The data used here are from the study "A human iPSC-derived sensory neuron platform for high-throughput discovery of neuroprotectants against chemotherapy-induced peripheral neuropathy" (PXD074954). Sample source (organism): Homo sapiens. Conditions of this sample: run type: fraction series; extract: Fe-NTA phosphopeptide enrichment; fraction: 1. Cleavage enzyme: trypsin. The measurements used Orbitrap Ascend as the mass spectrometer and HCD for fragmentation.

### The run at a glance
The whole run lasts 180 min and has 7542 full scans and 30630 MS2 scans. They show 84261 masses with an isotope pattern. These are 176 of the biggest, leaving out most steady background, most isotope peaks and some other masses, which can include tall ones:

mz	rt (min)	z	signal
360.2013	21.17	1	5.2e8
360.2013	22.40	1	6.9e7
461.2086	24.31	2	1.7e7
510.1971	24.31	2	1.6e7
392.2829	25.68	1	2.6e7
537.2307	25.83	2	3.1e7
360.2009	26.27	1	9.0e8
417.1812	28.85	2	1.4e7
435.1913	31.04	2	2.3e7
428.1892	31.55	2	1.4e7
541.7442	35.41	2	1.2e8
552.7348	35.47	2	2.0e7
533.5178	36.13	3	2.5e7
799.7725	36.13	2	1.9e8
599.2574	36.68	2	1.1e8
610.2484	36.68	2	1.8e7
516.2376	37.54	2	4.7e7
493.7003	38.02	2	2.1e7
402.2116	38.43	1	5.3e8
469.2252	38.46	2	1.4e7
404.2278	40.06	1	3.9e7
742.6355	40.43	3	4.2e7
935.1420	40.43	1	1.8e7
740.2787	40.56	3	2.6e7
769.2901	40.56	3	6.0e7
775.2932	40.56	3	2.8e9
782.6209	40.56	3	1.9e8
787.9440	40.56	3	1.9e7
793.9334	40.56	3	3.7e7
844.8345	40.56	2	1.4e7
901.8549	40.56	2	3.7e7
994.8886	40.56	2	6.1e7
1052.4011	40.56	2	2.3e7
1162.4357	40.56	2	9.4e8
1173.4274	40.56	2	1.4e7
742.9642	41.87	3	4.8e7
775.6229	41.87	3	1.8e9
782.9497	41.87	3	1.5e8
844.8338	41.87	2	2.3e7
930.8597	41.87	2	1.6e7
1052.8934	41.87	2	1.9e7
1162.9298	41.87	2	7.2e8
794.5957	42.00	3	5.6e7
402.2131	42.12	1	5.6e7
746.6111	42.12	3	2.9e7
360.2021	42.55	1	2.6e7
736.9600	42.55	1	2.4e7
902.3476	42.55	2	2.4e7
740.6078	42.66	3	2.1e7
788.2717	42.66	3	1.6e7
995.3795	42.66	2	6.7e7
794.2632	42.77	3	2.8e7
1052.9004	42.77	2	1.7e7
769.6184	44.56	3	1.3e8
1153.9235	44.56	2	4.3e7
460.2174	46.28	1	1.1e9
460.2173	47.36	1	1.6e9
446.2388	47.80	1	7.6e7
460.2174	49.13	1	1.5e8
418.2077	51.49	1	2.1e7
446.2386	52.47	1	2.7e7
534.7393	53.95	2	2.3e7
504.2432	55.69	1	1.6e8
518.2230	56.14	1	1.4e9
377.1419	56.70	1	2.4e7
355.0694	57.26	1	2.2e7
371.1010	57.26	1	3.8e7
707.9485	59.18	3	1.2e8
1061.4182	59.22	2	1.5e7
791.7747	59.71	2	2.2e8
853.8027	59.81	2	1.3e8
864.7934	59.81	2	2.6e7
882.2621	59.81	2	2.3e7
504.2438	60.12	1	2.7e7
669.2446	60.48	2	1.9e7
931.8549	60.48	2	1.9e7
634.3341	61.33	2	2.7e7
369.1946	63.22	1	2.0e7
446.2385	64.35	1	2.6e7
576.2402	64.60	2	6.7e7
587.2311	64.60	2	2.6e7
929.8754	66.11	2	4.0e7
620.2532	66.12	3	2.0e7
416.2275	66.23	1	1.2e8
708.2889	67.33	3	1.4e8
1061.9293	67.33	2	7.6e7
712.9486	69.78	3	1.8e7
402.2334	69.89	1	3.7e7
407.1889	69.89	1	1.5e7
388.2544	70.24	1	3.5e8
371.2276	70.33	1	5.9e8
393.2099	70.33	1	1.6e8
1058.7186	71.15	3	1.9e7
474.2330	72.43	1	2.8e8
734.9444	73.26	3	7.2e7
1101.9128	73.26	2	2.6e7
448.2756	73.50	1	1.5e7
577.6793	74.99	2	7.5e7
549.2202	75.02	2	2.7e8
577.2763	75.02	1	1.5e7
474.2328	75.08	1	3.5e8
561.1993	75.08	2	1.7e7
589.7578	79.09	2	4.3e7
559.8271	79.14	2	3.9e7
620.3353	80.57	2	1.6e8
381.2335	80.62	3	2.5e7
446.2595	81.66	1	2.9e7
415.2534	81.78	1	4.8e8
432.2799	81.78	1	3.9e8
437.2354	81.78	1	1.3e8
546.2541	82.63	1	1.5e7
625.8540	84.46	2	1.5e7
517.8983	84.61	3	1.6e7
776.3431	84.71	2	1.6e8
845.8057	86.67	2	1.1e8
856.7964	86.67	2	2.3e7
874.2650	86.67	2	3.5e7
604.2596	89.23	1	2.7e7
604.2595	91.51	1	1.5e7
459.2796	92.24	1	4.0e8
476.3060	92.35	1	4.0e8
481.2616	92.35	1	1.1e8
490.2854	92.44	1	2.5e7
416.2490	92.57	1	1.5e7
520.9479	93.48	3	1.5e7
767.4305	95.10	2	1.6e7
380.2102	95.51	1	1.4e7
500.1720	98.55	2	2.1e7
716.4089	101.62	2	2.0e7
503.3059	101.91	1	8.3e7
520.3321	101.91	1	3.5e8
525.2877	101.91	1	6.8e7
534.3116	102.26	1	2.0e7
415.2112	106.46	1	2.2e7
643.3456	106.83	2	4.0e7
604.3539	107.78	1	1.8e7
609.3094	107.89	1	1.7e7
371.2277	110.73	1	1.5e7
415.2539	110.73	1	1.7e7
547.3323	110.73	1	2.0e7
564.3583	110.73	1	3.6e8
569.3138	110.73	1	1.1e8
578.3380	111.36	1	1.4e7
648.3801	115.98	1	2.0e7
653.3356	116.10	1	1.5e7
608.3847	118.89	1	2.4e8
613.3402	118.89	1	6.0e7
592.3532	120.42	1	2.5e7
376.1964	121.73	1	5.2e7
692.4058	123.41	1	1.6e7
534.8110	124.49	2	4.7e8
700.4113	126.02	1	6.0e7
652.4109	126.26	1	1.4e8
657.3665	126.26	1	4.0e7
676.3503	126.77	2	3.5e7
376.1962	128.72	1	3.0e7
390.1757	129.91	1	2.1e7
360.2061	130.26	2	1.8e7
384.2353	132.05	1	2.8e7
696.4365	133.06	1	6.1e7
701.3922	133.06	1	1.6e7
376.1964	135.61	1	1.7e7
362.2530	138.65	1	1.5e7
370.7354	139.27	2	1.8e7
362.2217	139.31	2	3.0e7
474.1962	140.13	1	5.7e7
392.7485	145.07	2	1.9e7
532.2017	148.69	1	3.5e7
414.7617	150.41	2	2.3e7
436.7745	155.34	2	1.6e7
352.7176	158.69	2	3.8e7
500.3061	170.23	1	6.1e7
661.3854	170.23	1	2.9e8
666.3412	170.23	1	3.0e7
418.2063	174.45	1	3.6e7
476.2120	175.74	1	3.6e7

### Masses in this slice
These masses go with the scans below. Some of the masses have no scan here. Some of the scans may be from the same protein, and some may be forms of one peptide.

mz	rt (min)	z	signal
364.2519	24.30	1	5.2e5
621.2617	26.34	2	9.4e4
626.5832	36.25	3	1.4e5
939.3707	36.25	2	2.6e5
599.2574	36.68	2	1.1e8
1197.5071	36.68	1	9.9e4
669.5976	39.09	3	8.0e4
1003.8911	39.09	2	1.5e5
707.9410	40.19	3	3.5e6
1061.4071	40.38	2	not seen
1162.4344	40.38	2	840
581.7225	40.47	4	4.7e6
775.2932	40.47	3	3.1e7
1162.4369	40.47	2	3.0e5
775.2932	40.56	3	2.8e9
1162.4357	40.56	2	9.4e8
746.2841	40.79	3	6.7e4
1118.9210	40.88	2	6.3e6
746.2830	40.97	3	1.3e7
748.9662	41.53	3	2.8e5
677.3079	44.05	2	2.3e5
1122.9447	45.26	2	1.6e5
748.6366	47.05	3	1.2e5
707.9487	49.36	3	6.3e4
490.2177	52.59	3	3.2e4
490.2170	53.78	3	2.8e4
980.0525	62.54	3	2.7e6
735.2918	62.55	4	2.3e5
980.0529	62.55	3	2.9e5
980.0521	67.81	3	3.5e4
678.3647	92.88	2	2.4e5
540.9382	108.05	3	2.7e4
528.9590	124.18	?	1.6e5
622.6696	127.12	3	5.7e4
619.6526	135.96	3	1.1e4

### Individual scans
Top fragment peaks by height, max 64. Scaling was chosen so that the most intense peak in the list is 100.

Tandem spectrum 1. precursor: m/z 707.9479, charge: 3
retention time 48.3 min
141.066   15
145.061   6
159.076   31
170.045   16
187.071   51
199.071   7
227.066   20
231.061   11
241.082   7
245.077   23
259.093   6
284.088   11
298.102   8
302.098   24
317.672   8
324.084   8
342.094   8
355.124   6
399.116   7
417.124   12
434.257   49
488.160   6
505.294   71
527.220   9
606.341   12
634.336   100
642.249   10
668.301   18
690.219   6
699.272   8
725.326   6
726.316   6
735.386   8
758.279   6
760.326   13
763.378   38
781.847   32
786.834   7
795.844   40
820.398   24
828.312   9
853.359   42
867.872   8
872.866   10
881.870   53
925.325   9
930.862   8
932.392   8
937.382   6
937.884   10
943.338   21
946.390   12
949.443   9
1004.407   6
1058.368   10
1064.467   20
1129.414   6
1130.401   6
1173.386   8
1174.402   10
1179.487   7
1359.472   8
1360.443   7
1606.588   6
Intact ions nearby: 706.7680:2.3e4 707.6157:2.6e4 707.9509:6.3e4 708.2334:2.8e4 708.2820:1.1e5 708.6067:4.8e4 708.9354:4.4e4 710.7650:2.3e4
Peak identities: 159.076 = int(EG-CO), 187.071 = int(EG), 231.061 = int(DD), 241.082 = int(EE-H2O), 245.077 = y(2)-H2O, 259.093 = int(EE), 302.098 = y(3)-H2O, 417.124 = y(4)-NH3, 434.257 = b(1), 488.160 = y(5)-NH3, 505.294 = b(2), 606.341 = a(3), 634.336 = b(3), 668.301 = b(9)²⁺, 735.386 = a(4), 760.326 = b(11)-H3PO4²⁺, 763.378 = b(4), 795.844 = b(12)-H3PO4²⁺, 820.398 = b(5), 949.443 = b(6), 1064.467 = b(7), 1179.487 = b(8)
Candidates, best first:
* (+304.21)-EAEEGEDDRDS(+79.97)ANGED (90%)
Source protein: Heterogeneous nuclear ribonucleoproteins C1/C2 (HNRNPC, P07910)

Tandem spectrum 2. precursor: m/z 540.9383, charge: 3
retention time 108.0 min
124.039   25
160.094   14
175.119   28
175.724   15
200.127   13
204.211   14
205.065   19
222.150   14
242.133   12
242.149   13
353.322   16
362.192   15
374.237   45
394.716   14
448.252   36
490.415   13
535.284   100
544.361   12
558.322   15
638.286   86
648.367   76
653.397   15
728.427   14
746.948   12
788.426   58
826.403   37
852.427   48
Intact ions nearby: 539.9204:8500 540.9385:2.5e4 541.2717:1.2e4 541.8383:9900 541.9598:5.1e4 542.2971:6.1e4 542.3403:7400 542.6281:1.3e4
Peak identities: 175.119 = y(1), 205.065 = int(GM(+15.99)), 448.252 = y(4), 535.284 = y(5), 558.322 = b(3)-H3PO4, 638.286 = b(3)-H2O, 648.367 = y(6), 728.427 = b(5)-H3PO4, 788.426 = y(8)-CH4SO, 826.403 = b(5), 852.427 = y(8)
Candidates, best first:
* (+304.21)-S(+79.97)PSLGM(+15.99)LSTATR (99%)
Source protein: Genetic suppressor element 1 (GSE1, Q14687)

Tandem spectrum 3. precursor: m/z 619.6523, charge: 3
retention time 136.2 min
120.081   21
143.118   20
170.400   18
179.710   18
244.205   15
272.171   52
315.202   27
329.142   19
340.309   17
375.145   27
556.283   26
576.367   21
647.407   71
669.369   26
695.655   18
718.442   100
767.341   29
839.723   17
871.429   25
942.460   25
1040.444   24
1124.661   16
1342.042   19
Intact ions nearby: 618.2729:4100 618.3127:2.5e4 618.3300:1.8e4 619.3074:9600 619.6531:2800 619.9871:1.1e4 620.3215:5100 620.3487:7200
Peak identities: 272.171 = y(2), 556.283 = y(5)-H3PO4, 576.367 = b(3), 647.407 = b(4), 669.369 = y(6)-H3PO4, 718.442 = b(5), 767.341 = y(6), 871.429 = y(8)-H3PO4, 942.460 = y(9)-H3PO4, 1040.444 = y(9)
Candidates, best first:
* (+304.21)-ALSAAVADSLTNS(+79.97)PR (98%)
Source protein: Genetic suppressor element 1 (GSE1, Q14687)

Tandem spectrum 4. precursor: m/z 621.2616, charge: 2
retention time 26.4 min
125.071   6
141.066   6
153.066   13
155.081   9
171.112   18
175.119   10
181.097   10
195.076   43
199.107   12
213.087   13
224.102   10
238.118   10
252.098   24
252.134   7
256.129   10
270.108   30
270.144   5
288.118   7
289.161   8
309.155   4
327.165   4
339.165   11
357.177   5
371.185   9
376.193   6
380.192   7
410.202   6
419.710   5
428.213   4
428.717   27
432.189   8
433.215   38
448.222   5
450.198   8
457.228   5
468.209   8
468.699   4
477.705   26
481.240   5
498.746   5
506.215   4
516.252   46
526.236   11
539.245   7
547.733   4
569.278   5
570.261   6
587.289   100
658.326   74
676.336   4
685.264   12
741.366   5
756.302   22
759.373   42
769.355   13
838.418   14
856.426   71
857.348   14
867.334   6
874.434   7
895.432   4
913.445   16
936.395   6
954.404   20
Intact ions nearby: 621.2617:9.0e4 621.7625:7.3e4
Peak identities: 155.081 = int(GP), 171.112 = int(PT-CO), 175.119 = y(1), 181.097 = int(PT-H2O), 199.107 = int(PT), 213.087 = b(2)-H2O, 238.118 = int(TGP-H2O), 252.134 = int(PTA-H2O), 256.129 = int(TGP), 270.108 = b(3)-H2O, 270.144 = int(PTA), 288.118 = b(3), 289.161 = y(2), 327.165 = int(GPTA), 357.177 = int(TGPT), 376.193 = y(3), 380.192 = y(8)-H3PO4²⁺, 428.717 = y(9)-H3PO4²⁺, 433.215 = y(4), 457.228 = y(10)-H3PO4²⁺, 468.209 = b(5)-H2O, 468.699 = y(9)-H2O²⁺, 477.705 = y(9)²⁺, 506.215 = y(10)²⁺, 516.252 = y(5)-H3PO4, 539.245 = b(6)-H2O, 547.733 = y(11)-H2O²⁺, 587.289 = y(6)-H3PO4, 658.326 = y(7)-H3PO4, 685.264 = y(6), 756.302 = y(7), 759.373 = y(8)-H3PO4, 856.426 = y(9)-H3PO4, 857.348 = y(8), 913.445 = y(10)-H3PO4, 936.395 = y(9)-H2O, 954.404 = y(9)
Candidates, best first:
* (+42.01)-STGPTAAT(+79.97)GSNR (95%)
Source protein: Vesicle-associated membrane protein 3 (VAMP3, Q15836)

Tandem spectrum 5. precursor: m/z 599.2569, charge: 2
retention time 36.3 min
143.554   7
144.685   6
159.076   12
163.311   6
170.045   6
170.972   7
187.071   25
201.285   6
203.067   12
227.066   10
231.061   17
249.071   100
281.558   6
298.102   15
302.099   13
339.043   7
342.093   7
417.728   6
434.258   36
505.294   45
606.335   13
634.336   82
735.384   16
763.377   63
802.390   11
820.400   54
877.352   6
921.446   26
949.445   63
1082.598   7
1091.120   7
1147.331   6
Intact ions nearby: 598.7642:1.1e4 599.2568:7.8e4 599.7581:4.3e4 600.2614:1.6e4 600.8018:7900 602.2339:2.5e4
Against scan 1, this peptide measures about 924.32 Da lighter. Recurring here: scan 1's b(1), b(2), b(3), b(4), b(5) and b(6).
Peak identities: 159.076 = int(EG-CO), 187.071 = int(EG), 231.061 = y(2)-H2O, 249.071 = y(2), 302.099 = int(GED), 434.258 = b(1), 505.294 = b(2), 606.335 = a(3), 634.336 = b(3), 735.384 = a(4), 763.377 = b(4), 802.390 = b(5)-H2O, 820.400 = b(5), 921.446 = a(6), 949.445 = b(6)
Candidates, best first:
* (+304.21)-EAEEGEDD (99%)
Source protein: Heterogeneous nuclear ribonucleoproteins C1/C2 (HNRNPC, P07910) (or a close relative)

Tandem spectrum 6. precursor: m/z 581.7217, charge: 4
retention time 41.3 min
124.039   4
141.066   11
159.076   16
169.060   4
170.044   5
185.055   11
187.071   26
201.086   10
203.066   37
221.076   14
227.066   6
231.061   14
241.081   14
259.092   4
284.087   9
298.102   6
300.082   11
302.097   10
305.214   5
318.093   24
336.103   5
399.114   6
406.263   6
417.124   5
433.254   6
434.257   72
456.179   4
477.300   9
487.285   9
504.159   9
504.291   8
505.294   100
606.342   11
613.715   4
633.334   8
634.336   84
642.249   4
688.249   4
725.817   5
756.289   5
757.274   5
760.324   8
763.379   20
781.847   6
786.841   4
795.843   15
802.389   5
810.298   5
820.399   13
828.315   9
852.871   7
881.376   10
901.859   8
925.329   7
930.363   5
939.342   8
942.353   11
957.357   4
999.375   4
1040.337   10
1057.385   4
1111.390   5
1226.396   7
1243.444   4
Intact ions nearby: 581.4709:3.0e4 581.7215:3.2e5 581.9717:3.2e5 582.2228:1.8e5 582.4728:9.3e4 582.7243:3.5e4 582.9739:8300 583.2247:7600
Against scan 1, this peptide measures about 202.04 Da heavier. Recurring here: that scan's b(1), b(2), b(3), b(4) and b(5).
Peak identities: 159.076 = int(EG-CO), 169.060 = int(EG-H2O), 187.071 = int(EG), 201.086 = int(AE), 203.066 = y(2)-H2O, 221.076 = y(2), 231.061 = int(DD), 241.081 = int(EE-H2O), 259.092 = int(EE), 284.087 = int(GED-H2O), 302.097 = int(GED), 305.214 = whole tag, 318.093 = y(3)-H2O, 336.103 = y(3), 406.263 = a(1), 417.124 = int(GEDD), 434.257 = b(1), 477.300 = a(2), 487.285 = b(2)-H2O, 504.159 = y(5)-H2O, 505.294 = b(2), 606.342 = a(3), 634.336 = b(3), 725.817 = b(10)²⁺, 760.324 = b(11)-H3PO4²⁺, 763.379 = b(4), 795.843 = b(12)-H3PO4²⁺, 802.389 = b(5)-H2O, 820.399 = b(5), 852.871 = b(13)-H3PO4²⁺, 881.376 = b(14)-H3PO4²⁺, 901.859 = b(13)²⁺, 930.363 = b(14)²⁺
Candidates, best first:
* (+304.21)-EAEEGEDDRDS(+79.97)ANGEDDS (99%)
Source protein: Heterogeneous nuclear ribonucleoproteins C1/C2 (HNRNPC, P07910)

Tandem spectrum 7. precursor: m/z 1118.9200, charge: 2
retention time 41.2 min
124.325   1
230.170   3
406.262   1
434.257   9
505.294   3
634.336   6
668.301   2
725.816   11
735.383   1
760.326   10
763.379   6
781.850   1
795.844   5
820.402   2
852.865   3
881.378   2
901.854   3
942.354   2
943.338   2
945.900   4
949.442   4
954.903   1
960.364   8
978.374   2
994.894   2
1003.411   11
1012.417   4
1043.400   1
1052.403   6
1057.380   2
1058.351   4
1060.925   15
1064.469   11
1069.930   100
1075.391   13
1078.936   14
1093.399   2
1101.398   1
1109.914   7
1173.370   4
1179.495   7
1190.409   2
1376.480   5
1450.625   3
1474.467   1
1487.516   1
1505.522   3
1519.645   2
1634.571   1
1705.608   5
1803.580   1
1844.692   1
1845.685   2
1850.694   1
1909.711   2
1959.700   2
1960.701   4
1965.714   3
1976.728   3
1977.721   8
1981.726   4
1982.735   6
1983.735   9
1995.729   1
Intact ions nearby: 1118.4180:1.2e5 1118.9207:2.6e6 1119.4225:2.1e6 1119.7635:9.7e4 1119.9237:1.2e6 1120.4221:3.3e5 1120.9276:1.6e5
Against scan 6, this peptide measures about 87.03 Da lighter. Shared peaks include that scan's b(1), b(2), b(3), b(4), b(5), b(10)²⁺ and b(13)²⁺.
Peak identities: 406.262 = a(1), 434.257 = b(1), 505.294 = b(2), 634.336 = b(3), 668.301 = b(9)²⁺, 725.816 = b(10)²⁺, 735.383 = a(4), 760.326 = b(11)-H3PO4²⁺, 763.379 = b(4), 795.844 = b(12)-H3PO4²⁺, 820.402 = b(5), 852.865 = b(13)-H3PO4²⁺, 881.378 = b(14)-H3PO4²⁺, 901.854 = b(13)²⁺, 945.900 = b(15)-H3PO4²⁺, 949.442 = b(6), 960.364 = y(9)-H3PO4, 994.894 = b(15)²⁺, 1003.411 = b(16)-H3PO4²⁺, 1043.400 = b(16)-H2O²⁺, 1052.403 = b(16)²⁺, 1058.351 = y(9), 1064.469 = b(7), 1069.930 = parent-H3PO4²⁺, 1075.391 = y(10)-H3PO4, 1109.914 = parent-H2O²⁺, 1173.370 = y(10), 1179.495 = b(8), 1190.409 = y(11)-H3PO4, 1376.480 = y(13)-H3PO4, 1450.625 = b(10), 1474.467 = y(13), 1505.522 = y(14)-H3PO4, 1519.645 = b(11)-H3PO4, 1634.571 = y(15)-H3PO4, 1705.608 = y(16)-H3PO4, 1803.580 = y(16)
Candidates, best first:
* (+304.21)-EAEEGEDDRDS(+79.97)ANGEDD (99%)
Source protein: Heterogeneous nuclear ribonucleoproteins C1/C2 (HNRNPC, P07910)

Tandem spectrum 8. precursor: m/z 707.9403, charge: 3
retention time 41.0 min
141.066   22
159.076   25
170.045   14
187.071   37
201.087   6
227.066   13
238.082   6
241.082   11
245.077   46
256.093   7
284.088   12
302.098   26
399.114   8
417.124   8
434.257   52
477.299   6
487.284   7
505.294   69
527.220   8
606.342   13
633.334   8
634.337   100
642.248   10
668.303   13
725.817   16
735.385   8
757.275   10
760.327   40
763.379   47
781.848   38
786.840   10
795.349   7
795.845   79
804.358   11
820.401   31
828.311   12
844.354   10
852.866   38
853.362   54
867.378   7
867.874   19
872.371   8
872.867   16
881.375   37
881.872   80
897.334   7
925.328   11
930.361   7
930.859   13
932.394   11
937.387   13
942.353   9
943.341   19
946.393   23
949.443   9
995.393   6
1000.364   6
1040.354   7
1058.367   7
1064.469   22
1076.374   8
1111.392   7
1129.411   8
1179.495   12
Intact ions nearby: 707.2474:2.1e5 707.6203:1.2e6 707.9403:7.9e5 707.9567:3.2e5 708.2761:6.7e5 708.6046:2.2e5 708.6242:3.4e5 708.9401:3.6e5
Same precursor as scan 1, but 7 min earlier. Shared peaks include that scan's b(2), b(3), b(4), b(5), b(6), b(7), b(8) and b(9)²⁺.
Peak identities: 159.076 = int(EG-CO), 187.071 = int(EG), 201.087 = int(AE), 245.077 = y(2)-H2O, 302.098 = y(3)-H2O, 417.124 = y(4)-NH3, 434.257 = b(1), 477.299 = a(2), 487.284 = b(2)-H2O, 505.294 = b(2), 606.342 = a(3), 634.337 = b(3), 668.303 = b(9)²⁺, 725.817 = b(10)²⁺, 735.385 = a(4), 760.327 = b(11)-H3PO4²⁺, 763.379 = b(4), 795.845 = b(12)-H3PO4²⁺, 820.401 = b(5), 852.866 = b(13)-H3PO4²⁺, 853.362 = b(13)-H3PO4²⁺ 13C, 881.375 = b(14)-H3PO4²⁺, 930.361 = b(14)²⁺, 930.859 = b(14)²⁺ 13C, 949.443 = b(6), 1064.469 = b(7), 1179.495 = b(8)
Candidates, best first:
* (+304.21)-EAEEGEDDRDS(+79.97)ANGED (99%)
Source protein: Heterogeneous nuclear ribonucleoproteins C1/C2 (HNRNPC, P07910)

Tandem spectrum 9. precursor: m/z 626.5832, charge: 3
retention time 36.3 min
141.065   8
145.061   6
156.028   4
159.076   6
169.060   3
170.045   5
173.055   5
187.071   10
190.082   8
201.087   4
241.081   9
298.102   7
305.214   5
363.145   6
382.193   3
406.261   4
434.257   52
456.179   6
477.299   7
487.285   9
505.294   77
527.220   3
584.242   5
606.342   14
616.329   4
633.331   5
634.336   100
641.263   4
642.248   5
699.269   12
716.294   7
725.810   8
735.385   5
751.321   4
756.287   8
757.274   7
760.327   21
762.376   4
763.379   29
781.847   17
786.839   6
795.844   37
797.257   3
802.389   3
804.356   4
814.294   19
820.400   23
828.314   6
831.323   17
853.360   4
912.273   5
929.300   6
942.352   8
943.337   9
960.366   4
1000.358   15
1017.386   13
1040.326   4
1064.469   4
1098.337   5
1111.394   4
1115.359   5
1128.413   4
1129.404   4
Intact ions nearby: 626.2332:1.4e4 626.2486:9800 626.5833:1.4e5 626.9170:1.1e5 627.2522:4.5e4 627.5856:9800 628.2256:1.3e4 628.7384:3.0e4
Compared with scan 8, the neutral mass is about 244.07 Da lighter. Recurring here: scan 8's b(1), b(2), b(3), b(4), b(5), b(7) and b(10)²⁺.
Peak identities: 159.076 = int(EG-CO), 169.060 = int(EG-H2O), 173.055 = y(2)-NH3, 187.071 = int(EG), 190.082 = y(2), 201.087 = int(AE), 305.214 = whole tag, 406.261 = a(1), 434.257 = b(1), 477.299 = a(2), 487.285 = b(2)-H2O, 505.294 = b(2), 606.342 = a(3), 616.329 = b(3)-H2O, 634.336 = b(3), 716.294 = y(7)-H3PO4, 725.810 = b(10)²⁺, 735.385 = a(4), 760.327 = b(11)-H3PO4²⁺, 763.379 = b(4), 795.844 = b(12)-H3PO4²⁺, 802.389 = b(5)-H2O, 820.400 = b(5), 831.323 = y(8)-H3PO4, 912.273 = y(8)-NH3, 929.300 = y(8), 960.366 = y(9)-H3PO4, 1017.386 = y(10)-H3PO4, 1040.326 = y(9)-H2O, 1064.469 = b(7), 1098.337 = y(10)-NH3, 1115.359 = y(10)
Candidates, best first:
* (+304.21)-EAEEGEDDRDS(+79.97)ANG (99%)
Source protein: Heterogeneous nuclear ribonucleoproteins C1/C2 (HNRNPC, P07910)

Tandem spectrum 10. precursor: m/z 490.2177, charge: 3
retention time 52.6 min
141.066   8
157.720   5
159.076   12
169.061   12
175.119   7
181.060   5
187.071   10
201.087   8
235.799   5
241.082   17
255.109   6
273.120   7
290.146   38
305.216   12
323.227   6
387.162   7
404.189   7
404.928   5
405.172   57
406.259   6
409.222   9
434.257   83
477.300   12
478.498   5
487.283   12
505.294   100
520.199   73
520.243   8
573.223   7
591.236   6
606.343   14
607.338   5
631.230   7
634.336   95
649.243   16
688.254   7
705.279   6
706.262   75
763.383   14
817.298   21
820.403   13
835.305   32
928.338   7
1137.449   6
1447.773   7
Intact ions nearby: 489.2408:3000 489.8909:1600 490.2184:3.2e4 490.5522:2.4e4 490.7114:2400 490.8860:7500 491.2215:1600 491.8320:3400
Compared with scan 5, the neutral mass is about 271.13 Da heavier. Shared peaks include scan 5's b(1), b(2), b(3), b(4) and b(5). Shifted by that mass: scan 5's y(2) to 520.199 (y(4) here).
Peak identities: 159.076 = int(EG-CO), 169.061 = int(EG-H2O), 187.071 = int(EG), 201.087 = int(AE), 273.120 = y(2)-NH3, 290.146 = y(2), 305.216 = whole tag, 387.162 = y(3)-H2O, 405.172 = y(3), 406.259 = a(1), 434.257 = b(1), 477.300 = a(2), 487.283 = b(2)-H2O, 505.294 = b(2), 520.199 = y(4), 606.343 = a(3), 631.230 = y(5)-H2O, 634.336 = b(3), 649.243 = y(5), 688.254 = y(6)-H2O, 706.262 = y(6), 763.383 = b(4), 817.298 = y(7)-H2O, 820.403 = b(5), 835.305 = y(7)
Candidates, best first:
* (+304.21)-EAEEGEDDRD (99%)
Source protein: Heterogeneous nuclear ribonucleoproteins C1/C2 (HNRNPC, P07910) (or a close relative)

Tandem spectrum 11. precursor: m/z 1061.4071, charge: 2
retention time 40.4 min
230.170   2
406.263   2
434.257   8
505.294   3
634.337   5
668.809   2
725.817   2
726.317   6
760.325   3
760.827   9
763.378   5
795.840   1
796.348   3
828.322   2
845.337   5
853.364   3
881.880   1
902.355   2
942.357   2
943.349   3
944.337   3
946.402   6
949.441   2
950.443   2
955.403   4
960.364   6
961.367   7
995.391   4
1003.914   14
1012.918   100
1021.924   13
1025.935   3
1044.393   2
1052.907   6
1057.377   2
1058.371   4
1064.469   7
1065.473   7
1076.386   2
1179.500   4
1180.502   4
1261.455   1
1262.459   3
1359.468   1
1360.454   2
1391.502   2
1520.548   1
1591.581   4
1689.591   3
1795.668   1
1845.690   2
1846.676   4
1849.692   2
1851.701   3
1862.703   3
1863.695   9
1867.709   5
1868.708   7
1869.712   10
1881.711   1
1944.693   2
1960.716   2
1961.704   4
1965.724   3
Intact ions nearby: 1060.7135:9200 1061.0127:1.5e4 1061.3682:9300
The same neutral mass as scan 8, at another charge. Shared peaks include scan 8's b(1), b(2), b(3), b(4), b(6), b(7), b(8) and b(10)²⁺.
Peak identities: 406.263 = a(1), 434.257 = b(1), 505.294 = b(2), 634.337 = b(3), 725.817 = b(10)²⁺, 760.325 = b(11)-H3PO4²⁺, 763.378 = b(4), 795.840 = b(12)-H3PO4²⁺, 845.337 = y(8)-H3PO4, 949.441 = b(6), 950.443 = b(6) 13C, 960.364 = y(9)-H3PO4, 961.367 = y(9)-H3PO4 13C, 1064.469 = b(7), 1065.473 = b(7) 13C, 1179.500 = b(8), 1180.502 = b(8) 13C, 1261.455 = y(12)-H3PO4
Candidates, best first:
* (+304.21)-EAEEGEDDRDS(+79.97)ANGED (99%)
Source protein: Heterogeneous nuclear ribonucleoproteins C1/C2 (HNRNPC, P07910)

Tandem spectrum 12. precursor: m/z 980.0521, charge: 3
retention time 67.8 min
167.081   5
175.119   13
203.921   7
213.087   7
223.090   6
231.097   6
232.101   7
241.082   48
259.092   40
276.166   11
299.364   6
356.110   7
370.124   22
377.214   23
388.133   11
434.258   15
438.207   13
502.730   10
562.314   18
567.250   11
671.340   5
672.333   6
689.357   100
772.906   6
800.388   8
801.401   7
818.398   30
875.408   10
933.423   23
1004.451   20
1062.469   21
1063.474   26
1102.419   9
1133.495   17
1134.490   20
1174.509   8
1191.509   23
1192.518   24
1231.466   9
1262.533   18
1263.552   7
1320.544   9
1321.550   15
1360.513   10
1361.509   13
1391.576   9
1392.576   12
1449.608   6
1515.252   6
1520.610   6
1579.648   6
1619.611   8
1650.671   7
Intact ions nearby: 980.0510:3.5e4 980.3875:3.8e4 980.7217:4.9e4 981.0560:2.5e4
Peak identities: 175.119 = y(1), 231.097 = int(EE-CO), 241.082 = int(EE-H2O), 259.092 = int(EE), 276.166 = y(2), 370.124 = int(EEE-H2O), 377.214 = y(3), 388.133 = int(EEE), 434.258 = b(1), 562.314 = b(2), 671.340 = y(7)-H2O, 672.333 = y(7)-NH3, 689.357 = y(7), 800.388 = y(8)-H2O, 818.398 = y(8), 875.408 = b(5)-H3PO4, 933.423 = y(9), 1004.451 = b(6)-H3PO4, 1062.469 = y(10), 1063.474 = y(10) 13C, 1102.419 = b(6), 1133.495 = b(7)-H3PO4, 1134.490 = b(7)-H3PO4 13C, 1191.509 = y(11), 1192.518 = y(11) 13C, 1231.466 = b(7), 1262.533 = b(8)-H3PO4, 1320.544 = y(12), 1360.513 = b(8), 1361.509 = b(8) 13C, 1391.576 = b(9)-H3PO4, 1392.576 = b(9)-H3PO4 13C, 1449.608 = y(13), 1520.610 = b(10)-H3PO4
Candidates, best first:
* (+304.21)-EQES(+79.97)DEEEEEEEEDEPSGATTR (99%)
Source protein: Biorientation of chromosomes in cell division protein 1-like 1 (BOD1L1, Q8NFC6)

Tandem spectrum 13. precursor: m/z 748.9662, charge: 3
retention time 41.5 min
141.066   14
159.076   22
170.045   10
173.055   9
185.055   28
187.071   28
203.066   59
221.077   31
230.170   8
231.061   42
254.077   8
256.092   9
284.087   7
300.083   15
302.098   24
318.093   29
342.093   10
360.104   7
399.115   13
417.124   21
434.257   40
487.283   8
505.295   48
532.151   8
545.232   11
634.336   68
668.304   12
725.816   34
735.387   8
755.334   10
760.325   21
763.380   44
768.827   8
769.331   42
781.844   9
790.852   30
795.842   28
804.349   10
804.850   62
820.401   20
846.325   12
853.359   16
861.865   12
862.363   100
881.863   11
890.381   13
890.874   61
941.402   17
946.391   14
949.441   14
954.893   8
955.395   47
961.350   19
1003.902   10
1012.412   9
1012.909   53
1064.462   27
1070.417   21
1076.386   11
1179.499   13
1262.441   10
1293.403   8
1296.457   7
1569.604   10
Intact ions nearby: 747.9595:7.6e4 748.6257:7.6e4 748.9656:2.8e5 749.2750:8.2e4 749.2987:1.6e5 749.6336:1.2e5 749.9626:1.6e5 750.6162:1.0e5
Compared with scan 6, the neutral mass is about 78.98 Da lighter. The peaks in common include that scan's b(1), b(2), b(3), b(4), b(5), b(10)²⁺ and y(2). Shifted by that mass, divided by the ion's charge: that scan's b(13)²⁺ to 862.363, b(14)²⁺ to 890.874.
Peak identities: 141.066 = int(SA-H2O), 159.076 = int(SA), 173.055 = int(N(+0.98)G), 187.071 = int(EG), 203.066 = y(2)-H2O, 221.077 = y(2), 231.061 = int(DD), 284.087 = int(GED-H2O), 302.098 = int(GED), 318.093 = y(3)-H2O, 342.093 = int(EDD-H2O), 360.104 = int(EDD), 417.124 = int(GEDD), 434.257 = b(1), 487.283 = b(2)-H2O, 505.295 = b(2), 634.336 = b(3), 668.304 = b(9)²⁺, 725.816 = b(10)²⁺, 735.387 = a(4), 760.325 = b(11)-H2O²⁺, 763.380 = b(4), 769.331 = b(11)²⁺, 795.842 = b(12)-H2O²⁺, 804.850 = b(12)²⁺, 820.401 = b(5), 853.359 = b(13)-H2O²⁺, 862.363 = b(13)²⁺, 881.863 = b(14)-H2O²⁺, 890.874 = b(14)²⁺, 946.391 = b(15)-H2O²⁺, 949.441 = b(6), 955.395 = b(15)²⁺, 1003.902 = b(16)-H2O²⁺, 1012.909 = b(16)²⁺, 1064.462 = b(7), 1070.417 = b(17)²⁺, 1179.499 = b(8)
Candidates, best first:
* (+304.21)-EAEEGEDDRDSAN(+0.98)GEDDS (98%)
Source protein: Heterogeneous nuclear ribonucleoproteins C1/C2 (HNRNPC, P07910)

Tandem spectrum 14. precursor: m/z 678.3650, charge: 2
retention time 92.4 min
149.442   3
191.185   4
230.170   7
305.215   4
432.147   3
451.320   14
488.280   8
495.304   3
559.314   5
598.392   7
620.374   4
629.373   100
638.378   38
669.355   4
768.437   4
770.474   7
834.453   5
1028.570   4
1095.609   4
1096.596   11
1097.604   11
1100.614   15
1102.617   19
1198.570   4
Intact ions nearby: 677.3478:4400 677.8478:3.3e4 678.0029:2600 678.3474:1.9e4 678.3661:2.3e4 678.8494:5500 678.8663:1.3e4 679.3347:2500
Peak identities: none made
Candidates, best first: no peptide assigned

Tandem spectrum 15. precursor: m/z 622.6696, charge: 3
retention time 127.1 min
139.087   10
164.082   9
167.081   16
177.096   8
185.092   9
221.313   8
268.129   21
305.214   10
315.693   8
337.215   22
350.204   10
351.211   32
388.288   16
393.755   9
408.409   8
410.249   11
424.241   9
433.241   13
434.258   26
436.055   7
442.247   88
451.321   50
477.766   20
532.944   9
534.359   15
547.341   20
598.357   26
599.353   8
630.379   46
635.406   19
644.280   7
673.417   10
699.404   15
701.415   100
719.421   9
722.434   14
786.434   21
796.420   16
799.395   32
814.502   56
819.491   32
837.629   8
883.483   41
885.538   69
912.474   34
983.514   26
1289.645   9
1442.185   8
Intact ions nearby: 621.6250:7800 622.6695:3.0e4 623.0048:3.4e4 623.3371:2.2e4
Peak identities: 167.081 = int(PS-H2O), 185.092 = int(PS), 305.214 = whole tag, 350.204 = y(3)²⁺, 410.249 = y(5)-CH4SO²⁺, 433.241 = y(5)-H2O²⁺, 434.258 = b(1), 442.247 = y(5)²⁺, 451.321 = y(1), 477.766 = y(6)²⁺, 534.359 = y(2)-CH4SO, 547.341 = b(2), 598.357 = y(2), 630.379 = b(3)-H3PO4, 635.406 = y(3)-CH4SO, 699.404 = y(3), 701.415 = b(4)-H3PO4, 722.434 = y(4)-CH4SO, 786.434 = y(4), 799.395 = b(4), 814.502 = b(5)-H3PO4, 819.491 = y(5)-CH4SO, 883.483 = y(5), 885.538 = b(6)-H3PO4, 912.474 = b(5), 983.514 = b(6)
Candidates, best first:
* (+304.21)-EIT(+79.97)ALAPSTM(+15.99)K(+304.21) (99%)
Source protein: Actin, cytoplasmic 1 (ACTB, P60709) (or a close relative)

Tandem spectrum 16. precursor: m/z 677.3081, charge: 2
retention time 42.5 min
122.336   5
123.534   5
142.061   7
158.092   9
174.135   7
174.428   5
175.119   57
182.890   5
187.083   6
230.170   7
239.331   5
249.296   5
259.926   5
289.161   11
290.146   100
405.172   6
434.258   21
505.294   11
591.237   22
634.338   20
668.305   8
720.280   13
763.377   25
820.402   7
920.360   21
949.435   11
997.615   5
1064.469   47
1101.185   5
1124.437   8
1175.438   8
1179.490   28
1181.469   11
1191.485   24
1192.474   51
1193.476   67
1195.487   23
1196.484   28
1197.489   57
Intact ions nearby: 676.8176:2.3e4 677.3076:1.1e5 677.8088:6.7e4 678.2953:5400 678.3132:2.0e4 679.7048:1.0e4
Against scan 10, the neutral mass is about 115.03 Da lighter. Recurring here: that scan's b(1), b(2), b(3), b(4) and b(5). Shifted by that mass: that scan's y(2) to 175.119 (y(1) here), y(3) to 290.146 (y(2) here), y(4) to 405.172 (y(3) here), y(6) to 591.237 (y(5) here), y(7) to 720.280 (y(6) here).
Peak identities: 158.092 = y(1)-NH3, 175.119 = y(1), 290.146 = y(2), 405.172 = y(3), 434.258 = b(1), 505.294 = b(2), 591.237 = y(5), 634.338 = b(3), 668.305 = parent-H2O²⁺, 720.280 = y(6), 763.377 = b(4), 820.402 = b(5), 920.360 = y(8), 949.435 = b(6), 1064.469 = b(7), 1179.490 = b(8)
Candidates, best first:
* (+304.21)-EAEEGEDDR (99%)
Source protein: Heterogeneous nuclear ribonucleoproteins C1/C2 (HNRNPC, P07910) (or a close relative)

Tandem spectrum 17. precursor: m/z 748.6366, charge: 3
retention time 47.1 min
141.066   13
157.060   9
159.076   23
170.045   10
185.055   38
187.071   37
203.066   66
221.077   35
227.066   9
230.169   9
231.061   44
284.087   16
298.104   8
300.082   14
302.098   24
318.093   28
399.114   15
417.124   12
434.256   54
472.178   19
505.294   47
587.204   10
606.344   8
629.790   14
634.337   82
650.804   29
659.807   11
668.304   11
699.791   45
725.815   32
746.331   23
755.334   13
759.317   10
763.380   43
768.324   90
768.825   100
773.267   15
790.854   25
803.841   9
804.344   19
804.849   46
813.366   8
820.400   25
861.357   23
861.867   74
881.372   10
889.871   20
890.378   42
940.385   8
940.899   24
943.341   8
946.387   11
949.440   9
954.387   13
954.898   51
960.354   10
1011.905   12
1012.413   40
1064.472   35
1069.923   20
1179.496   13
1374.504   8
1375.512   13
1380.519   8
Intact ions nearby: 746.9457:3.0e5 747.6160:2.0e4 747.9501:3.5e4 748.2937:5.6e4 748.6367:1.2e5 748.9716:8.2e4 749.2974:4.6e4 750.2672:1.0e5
Relative to scan 13, the neutral mass is about 0.99 Da lighter. The peaks in common include that scan's b(5), b(6), b(7), b(8), b(9)²⁺, b(10)²⁺, b(12)²⁺ and y(2). Moved by the same mass, divided by the ion's charge: that scan's b(13)²⁺ to 861.867, b(14)²⁺ to 890.378, b(15)²⁺ to 954.898, b(16)²⁺ to 1012.413, b(17)²⁺ to 1069.923.
Peak identities: 141.066 = int(SA-H2O), 159.076 = int(SA), 187.071 = int(EG), 203.066 = y(2)-H2O, 221.077 = y(2), 231.061 = int(DD), 284.087 = int(GED-H2O), 302.098 = int(GED), 318.093 = y(3)-H2O, 417.124 = int(GEDD), 434.256 = b(1), 505.294 = b(2), 606.344 = a(3), 634.337 = b(3), 668.304 = b(9)²⁺, 725.815 = b(10)²⁺, 763.380 = b(4), 804.849 = b(12)²⁺, 820.400 = b(5), 861.867 = b(13)²⁺, 881.372 = b(14)-H2O²⁺, 890.378 = b(14)²⁺, 946.387 = b(15)-NH3²⁺, 949.440 = b(6), 954.898 = b(15)²⁺, 1012.413 = b(16)²⁺, 1064.472 = b(7), 1069.923 = b(17)²⁺, 1179.496 = b(8)
Candidates, best first:
* (+304.21)-EAEEGEDDRDSANGEDDS (99%)
Source protein: Heterogeneous nuclear ribonucleoproteins C1/C2 (HNRNPC, P07910)

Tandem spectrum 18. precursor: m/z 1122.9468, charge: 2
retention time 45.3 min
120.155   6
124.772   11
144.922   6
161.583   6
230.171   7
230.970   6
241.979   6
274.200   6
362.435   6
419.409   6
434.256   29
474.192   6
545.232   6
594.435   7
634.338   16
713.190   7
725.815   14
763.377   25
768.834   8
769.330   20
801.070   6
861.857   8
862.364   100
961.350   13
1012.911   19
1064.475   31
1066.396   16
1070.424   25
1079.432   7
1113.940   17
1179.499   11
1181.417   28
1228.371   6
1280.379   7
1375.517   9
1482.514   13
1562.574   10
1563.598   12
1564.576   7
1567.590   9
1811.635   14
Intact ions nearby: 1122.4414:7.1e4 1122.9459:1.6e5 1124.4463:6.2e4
Same neutral mass as scan 13, at another charge, but 4 min later. Recurring here: that scan's b(4), b(7), b(8), b(10)²⁺, b(11)²⁺, b(13)²⁺, b(16)²⁺ and b(17)²⁺.
Peak identities: 434.256 = b(1), 474.192 = int(DRDS), 634.338 = b(3), 725.815 = b(10)²⁺, 763.377 = b(4), 769.330 = b(11)²⁺, 862.364 = b(13)²⁺, 1012.911 = b(16)²⁺, 1064.475 = b(7), 1066.396 = y(10), 1070.424 = b(17)²⁺, 1113.940 = parent-H2O²⁺, 1179.499 = b(8), 1181.417 = y(11), 1482.514 = y(14), 1811.635 = y(17)
Candidates, best first:
* (+304.21)-EAEEGEDDRDSAN(+0.98)GEDDS (98%)
Source protein: Heterogeneous nuclear ribonucleoproteins C1/C2 (HNRNPC, P07910)

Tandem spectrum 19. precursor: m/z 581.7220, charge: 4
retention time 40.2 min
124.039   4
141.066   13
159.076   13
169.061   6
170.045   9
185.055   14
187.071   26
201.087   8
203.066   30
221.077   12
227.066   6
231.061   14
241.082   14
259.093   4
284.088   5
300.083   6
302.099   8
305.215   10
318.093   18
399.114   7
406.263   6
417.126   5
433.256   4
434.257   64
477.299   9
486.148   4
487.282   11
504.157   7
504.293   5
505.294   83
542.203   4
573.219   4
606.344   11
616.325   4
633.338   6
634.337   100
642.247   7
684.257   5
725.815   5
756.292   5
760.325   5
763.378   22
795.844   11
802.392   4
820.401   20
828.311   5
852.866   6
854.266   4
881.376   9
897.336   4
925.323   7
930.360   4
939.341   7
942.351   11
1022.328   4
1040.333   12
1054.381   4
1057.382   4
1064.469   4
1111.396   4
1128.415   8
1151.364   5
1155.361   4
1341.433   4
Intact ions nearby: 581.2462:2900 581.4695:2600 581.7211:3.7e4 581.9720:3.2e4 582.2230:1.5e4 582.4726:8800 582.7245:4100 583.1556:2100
The same precursor as scan 6. Shared peaks include that scan's b(1), b(2), b(3), b(4), b(5), b(10)²⁺, b(14)²⁺ and y(2).
Peak identities: 159.076 = int(EG-CO), 169.061 = int(EG-H2O), 187.071 = int(EG), 201.087 = int(AE), 203.066 = y(2)-H2O, 221.077 = y(2), 231.061 = int(DD), 241.082 = int(EE-H2O), 259.093 = int(EE), 284.088 = int(GED-H2O), 302.099 = int(GED), 305.215 = whole tag, 318.093 = y(3)-H2O, 406.263 = a(1), 417.126 = int(GEDD), 434.257 = b(1), 477.299 = a(2), 487.282 = b(2)-H2O, 504.157 = y(5)-H2O, 505.294 = b(2), 606.344 = a(3), 616.325 = b(3)-H2O, 634.337 = b(3), 725.815 = b(10)²⁺, 760.325 = b(11)-H3PO4²⁺, 763.378 = b(4), 795.844 = b(12)-H3PO4²⁺, 802.392 = b(5)-H2O, 820.401 = b(5), 852.866 = b(13)-H3PO4²⁺, 881.376 = b(14)-H3PO4²⁺, 930.360 = b(14)²⁺, 1064.469 = b(7)
Candidates, best first:
* (+304.21)-EAEEGEDDRDS(+79.97)ANGEDDS (99%)
Source protein: Heterogeneous nuclear ribonucleoproteins C1/C2 (HNRNPC, P07910)

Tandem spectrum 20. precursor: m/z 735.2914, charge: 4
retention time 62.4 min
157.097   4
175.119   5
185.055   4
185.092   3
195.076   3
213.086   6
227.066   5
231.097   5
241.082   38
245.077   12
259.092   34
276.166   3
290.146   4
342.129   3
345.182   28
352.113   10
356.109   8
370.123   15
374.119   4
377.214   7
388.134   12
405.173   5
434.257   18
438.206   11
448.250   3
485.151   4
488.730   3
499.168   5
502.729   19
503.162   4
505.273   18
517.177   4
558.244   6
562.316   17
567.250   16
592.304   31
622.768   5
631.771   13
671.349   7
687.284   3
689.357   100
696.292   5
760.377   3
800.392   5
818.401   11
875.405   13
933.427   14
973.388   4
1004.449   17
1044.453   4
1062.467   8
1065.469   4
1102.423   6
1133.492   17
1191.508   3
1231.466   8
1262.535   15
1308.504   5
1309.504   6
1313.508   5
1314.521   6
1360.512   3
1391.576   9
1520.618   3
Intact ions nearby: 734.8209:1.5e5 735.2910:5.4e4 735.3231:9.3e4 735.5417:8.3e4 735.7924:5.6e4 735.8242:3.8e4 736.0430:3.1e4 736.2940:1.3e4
The same neutral mass as scan 12, at another charge, but 5 min earlier. Recurring here: that scan's y(1), y(2), y(3), y(7), y(8), y(9), y(10) and y(11).
Peak identities: 157.097 = int(PS-CO), 175.119 = y(1), 185.092 = int(PS), 227.066 = int(DE-H2O), 231.097 = int(EE-CO), 241.082 = int(EE-H2O), 245.077 = int(DE), 259.092 = int(EE), 276.166 = y(2), 342.129 = int(DEP), 345.182 = y(7)²⁺, 356.109 = int(DEE-H2O), 370.123 = int(EEE-H2O), 374.119 = int(DEE), 377.214 = y(3), 388.134 = int(EEE), 434.257 = b(1), 448.250 = y(4), 503.162 = int(DEEE), 505.273 = y(5), 517.177 = int(EEEE), 562.316 = b(2), 592.304 = y(6), 671.349 = y(7)-H2O, 689.357 = y(7), 760.377 = b(4)-H3PO4, 800.392 = y(8)-H2O, 818.401 = y(8), 875.405 = b(5)-H3PO4, 933.427 = y(9), 973.388 = b(5), 1004.449 = b(6)-H3PO4, 1044.453 = y(10)-H2O, 1062.467 = y(10), 1102.423 = b(6), 1133.492 = b(7)-H3PO4, 1191.508 = y(11), 1231.466 = b(7), 1262.535 = b(8)-H3PO4, 1360.512 = b(8), 1391.576 = b(9)-H3PO4, 1520.618 = b(10)-H3PO4
Candidates, best first:
* (+304.21)-EQES(+79.97)DEEEEEEEEDEPSGATTR (99%)
Source protein: Biorientation of chromosomes in cell division protein 1-like 1 (BOD1L1, Q8NFC6)

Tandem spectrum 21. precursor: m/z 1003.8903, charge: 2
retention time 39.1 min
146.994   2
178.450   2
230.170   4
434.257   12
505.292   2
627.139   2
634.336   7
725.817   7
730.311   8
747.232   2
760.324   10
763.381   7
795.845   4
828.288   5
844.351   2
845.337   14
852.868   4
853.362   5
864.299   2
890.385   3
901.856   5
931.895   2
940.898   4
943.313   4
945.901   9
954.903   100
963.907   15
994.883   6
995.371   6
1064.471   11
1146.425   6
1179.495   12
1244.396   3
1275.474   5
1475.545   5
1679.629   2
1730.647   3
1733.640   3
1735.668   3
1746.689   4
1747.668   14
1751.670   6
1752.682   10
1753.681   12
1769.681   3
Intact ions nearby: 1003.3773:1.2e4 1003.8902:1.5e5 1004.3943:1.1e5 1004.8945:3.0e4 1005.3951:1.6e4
Relative to scan 8, the neutral mass is about 115.03 Da lighter. Recurring here: that scan's b(1), b(2), b(3), b(4), b(7), b(8) and b(10)²⁺.
Peak identities: 434.257 = b(1), 505.292 = b(2), 634.336 = b(3), 725.817 = b(10)²⁺, 730.311 = y(7)-H3PO4, 760.324 = b(11)-H3PO4²⁺, 763.381 = b(4), 795.845 = b(12)-H3PO4²⁺, 828.288 = y(7), 845.337 = y(8)-H3PO4, 852.868 = b(13)-H3PO4²⁺, 853.362 = b(13)-H3PO4²⁺ 13C, 901.856 = b(13)²⁺, 943.313 = y(8), 954.903 = parent-H3PO4²⁺, 994.883 = parent-H2O²⁺, 995.371 = parent-NH3²⁺, 1064.471 = b(7), 1146.425 = y(11)-H3PO4, 1179.495 = b(8), 1244.396 = y(11), 1275.474 = y(12)-H3PO4, 1475.545 = y(14)-H3PO4
Candidates, best first:
* (+304.21)-EAEEGEDDRDS(+79.97)ANGE (99%)
Source protein: Heterogeneous nuclear ribonucleoproteins C1/C2 (HNRNPC, P07910)

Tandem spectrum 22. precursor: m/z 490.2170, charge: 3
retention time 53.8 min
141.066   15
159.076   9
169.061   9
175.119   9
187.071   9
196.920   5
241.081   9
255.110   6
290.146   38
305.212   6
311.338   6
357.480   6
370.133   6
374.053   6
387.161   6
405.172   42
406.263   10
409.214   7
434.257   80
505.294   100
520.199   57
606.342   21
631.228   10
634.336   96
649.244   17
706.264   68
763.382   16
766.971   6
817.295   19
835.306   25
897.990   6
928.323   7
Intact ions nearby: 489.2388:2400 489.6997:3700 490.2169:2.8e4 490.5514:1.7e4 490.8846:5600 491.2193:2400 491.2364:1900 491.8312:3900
The same precursor as scan 10. Recurring here: scan 10's b(3), b(4), y(2), y(3), y(4), y(5), y(6) and y(7).
Peak identities: 159.076 = int(EG-CO), 169.061 = int(EG-H2O), 187.071 = int(EG), 290.146 = y(2), 305.212 = whole tag, 387.161 = y(3)-H2O, 405.172 = y(3), 406.263 = a(1), 434.257 = b(1), 505.294 = b(2), 520.199 = y(4), 606.342 = a(3), 631.228 = y(5)-H2O, 634.336 = b(3), 649.244 = y(5), 706.264 = y(6), 763.382 = b(4), 817.295 = y(7)-H2O, 835.306 = y(7)
Candidates, best first:
* (+304.21)-EAEEGEDDRD (99%)
Source protein: Heterogeneous nuclear ribonucleoproteins C1/C2 (HNRNPC, P07910) (or a close relative)

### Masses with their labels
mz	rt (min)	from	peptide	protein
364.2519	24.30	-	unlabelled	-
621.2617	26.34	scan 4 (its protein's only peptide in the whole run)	(+42.01)-STGPTAAT(+79.97)GSNR	VAMP3 (rests on one peptide)
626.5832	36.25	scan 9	(+304.21)-EAEEGEDDRDS(+79.97)ANG	HNRNPC
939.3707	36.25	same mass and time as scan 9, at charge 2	(+304.21)-EAEEGEDDRDS(+79.97)ANG	HNRNPC
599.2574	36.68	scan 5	(+304.21)-EAEEGEDD	HNRNPC (or a close relative)
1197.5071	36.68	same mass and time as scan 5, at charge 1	(+304.21)-EAEEGEDD	HNRNPC (or a close relative)
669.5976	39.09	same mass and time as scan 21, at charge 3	(+304.21)-EAEEGEDDRDS(+79.97)ANGE	HNRNPC
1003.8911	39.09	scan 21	(+304.21)-EAEEGEDDRDS(+79.97)ANGE	HNRNPC
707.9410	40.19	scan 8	(+304.21)-EAEEGEDDRDS(+79.97)ANGED	HNRNPC
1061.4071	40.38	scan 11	(+304.21)-EAEEGEDDRDS(+79.97)ANGED	HNRNPC
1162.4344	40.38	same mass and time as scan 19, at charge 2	(+304.21)-EAEEGEDDRDS(+79.97)ANGEDDS	HNRNPC
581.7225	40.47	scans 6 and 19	(+304.21)-EAEEGEDDRDS(+79.97)ANGEDDS	HNRNPC
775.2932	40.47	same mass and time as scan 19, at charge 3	(+304.21)-EAEEGEDDRDS(+79.97)ANGEDDS	HNRNPC
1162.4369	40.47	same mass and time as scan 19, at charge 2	(+304.21)-EAEEGEDDRDS(+79.97)ANGEDDS	HNRNPC
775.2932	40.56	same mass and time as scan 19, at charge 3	(+304.21)-EAEEGEDDRDS(+79.97)ANGEDDS	HNRNPC
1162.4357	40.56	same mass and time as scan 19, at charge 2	(+304.21)-EAEEGEDDRDS(+79.97)ANGEDDS	HNRNPC
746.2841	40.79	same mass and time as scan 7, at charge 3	(+304.21)-EAEEGEDDRDS(+79.97)ANGEDD	HNRNPC
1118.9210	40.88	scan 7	(+304.21)-EAEEGEDDRDS(+79.97)ANGEDD	HNRNPC
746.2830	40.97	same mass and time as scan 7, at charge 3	(+304.21)-EAEEGEDDRDS(+79.97)ANGEDD	HNRNPC
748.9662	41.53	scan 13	(+304.21)-EAEEGEDDRDSAN(+0.98)GEDDS	HNRNPC
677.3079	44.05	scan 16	(+304.21)-EAEEGEDDR	HNRNPC (or a close relative)
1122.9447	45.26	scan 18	(+304.21)-EAEEGEDDRDSAN(+0.98)GEDDS	HNRNPC
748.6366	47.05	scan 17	(+304.21)-EAEEGEDDRDSANGEDDS	HNRNPC
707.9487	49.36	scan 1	(+304.21)-EAEEGEDDRDS(+79.97)ANGED	HNRNPC
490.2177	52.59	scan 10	(+304.21)-EAEEGEDDRD	HNRNPC (or a close relative)
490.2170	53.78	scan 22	(+304.21)-EAEEGEDDRD	HNRNPC (or a close relative)
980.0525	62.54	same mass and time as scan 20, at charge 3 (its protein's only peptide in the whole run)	(+304.21)-EQES(+79.97)DEEEEEEEEDEPSGATTR	BOD1L1 (rests on one peptide)
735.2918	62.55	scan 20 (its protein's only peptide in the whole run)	(+304.21)-EQES(+79.97)DEEEEEEEEDEPSGATTR	BOD1L1 (rests on one peptide)
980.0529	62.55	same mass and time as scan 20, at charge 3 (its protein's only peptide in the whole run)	(+304.21)-EQES(+79.97)DEEEEEEEEDEPSGATTR	BOD1L1 (rests on one peptide)
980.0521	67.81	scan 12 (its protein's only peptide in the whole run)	(+304.21)-EQES(+79.97)DEEEEEEEEDEPSGATTR	BOD1L1 (rests on one peptide)
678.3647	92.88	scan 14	unlabelled	-
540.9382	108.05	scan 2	(+304.21)-S(+79.97)PSLGM(+15.99)LSTATR	GSE1
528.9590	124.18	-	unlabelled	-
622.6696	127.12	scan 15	(+304.21)-EIT(+79.97)ALAPSTM(+15.99)K(+304.21)	ACTB (or a close relative)
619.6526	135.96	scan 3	(+304.21)-ALSAAVADSLTNS(+79.97)PR	GSE1

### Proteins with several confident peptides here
- Scans 1, 5, 6, 7, 8, 9, 10, 11, 13, 16, 17, 18, 19, 21 and 22: 8 peptides of Heterogeneous nuclear ribonucleoproteins C1/C2 (HNRNPC, P07910). These scans cover residues 289-306 of its 306 residues. 3 of the peptides could also come from a close relative.
- Scans 2 and 3: 2 peptides of Genetic suppressor element 1 (GSE1, Q14687). These scans cover residues 10-21 and 897-911 of its 1217 residues.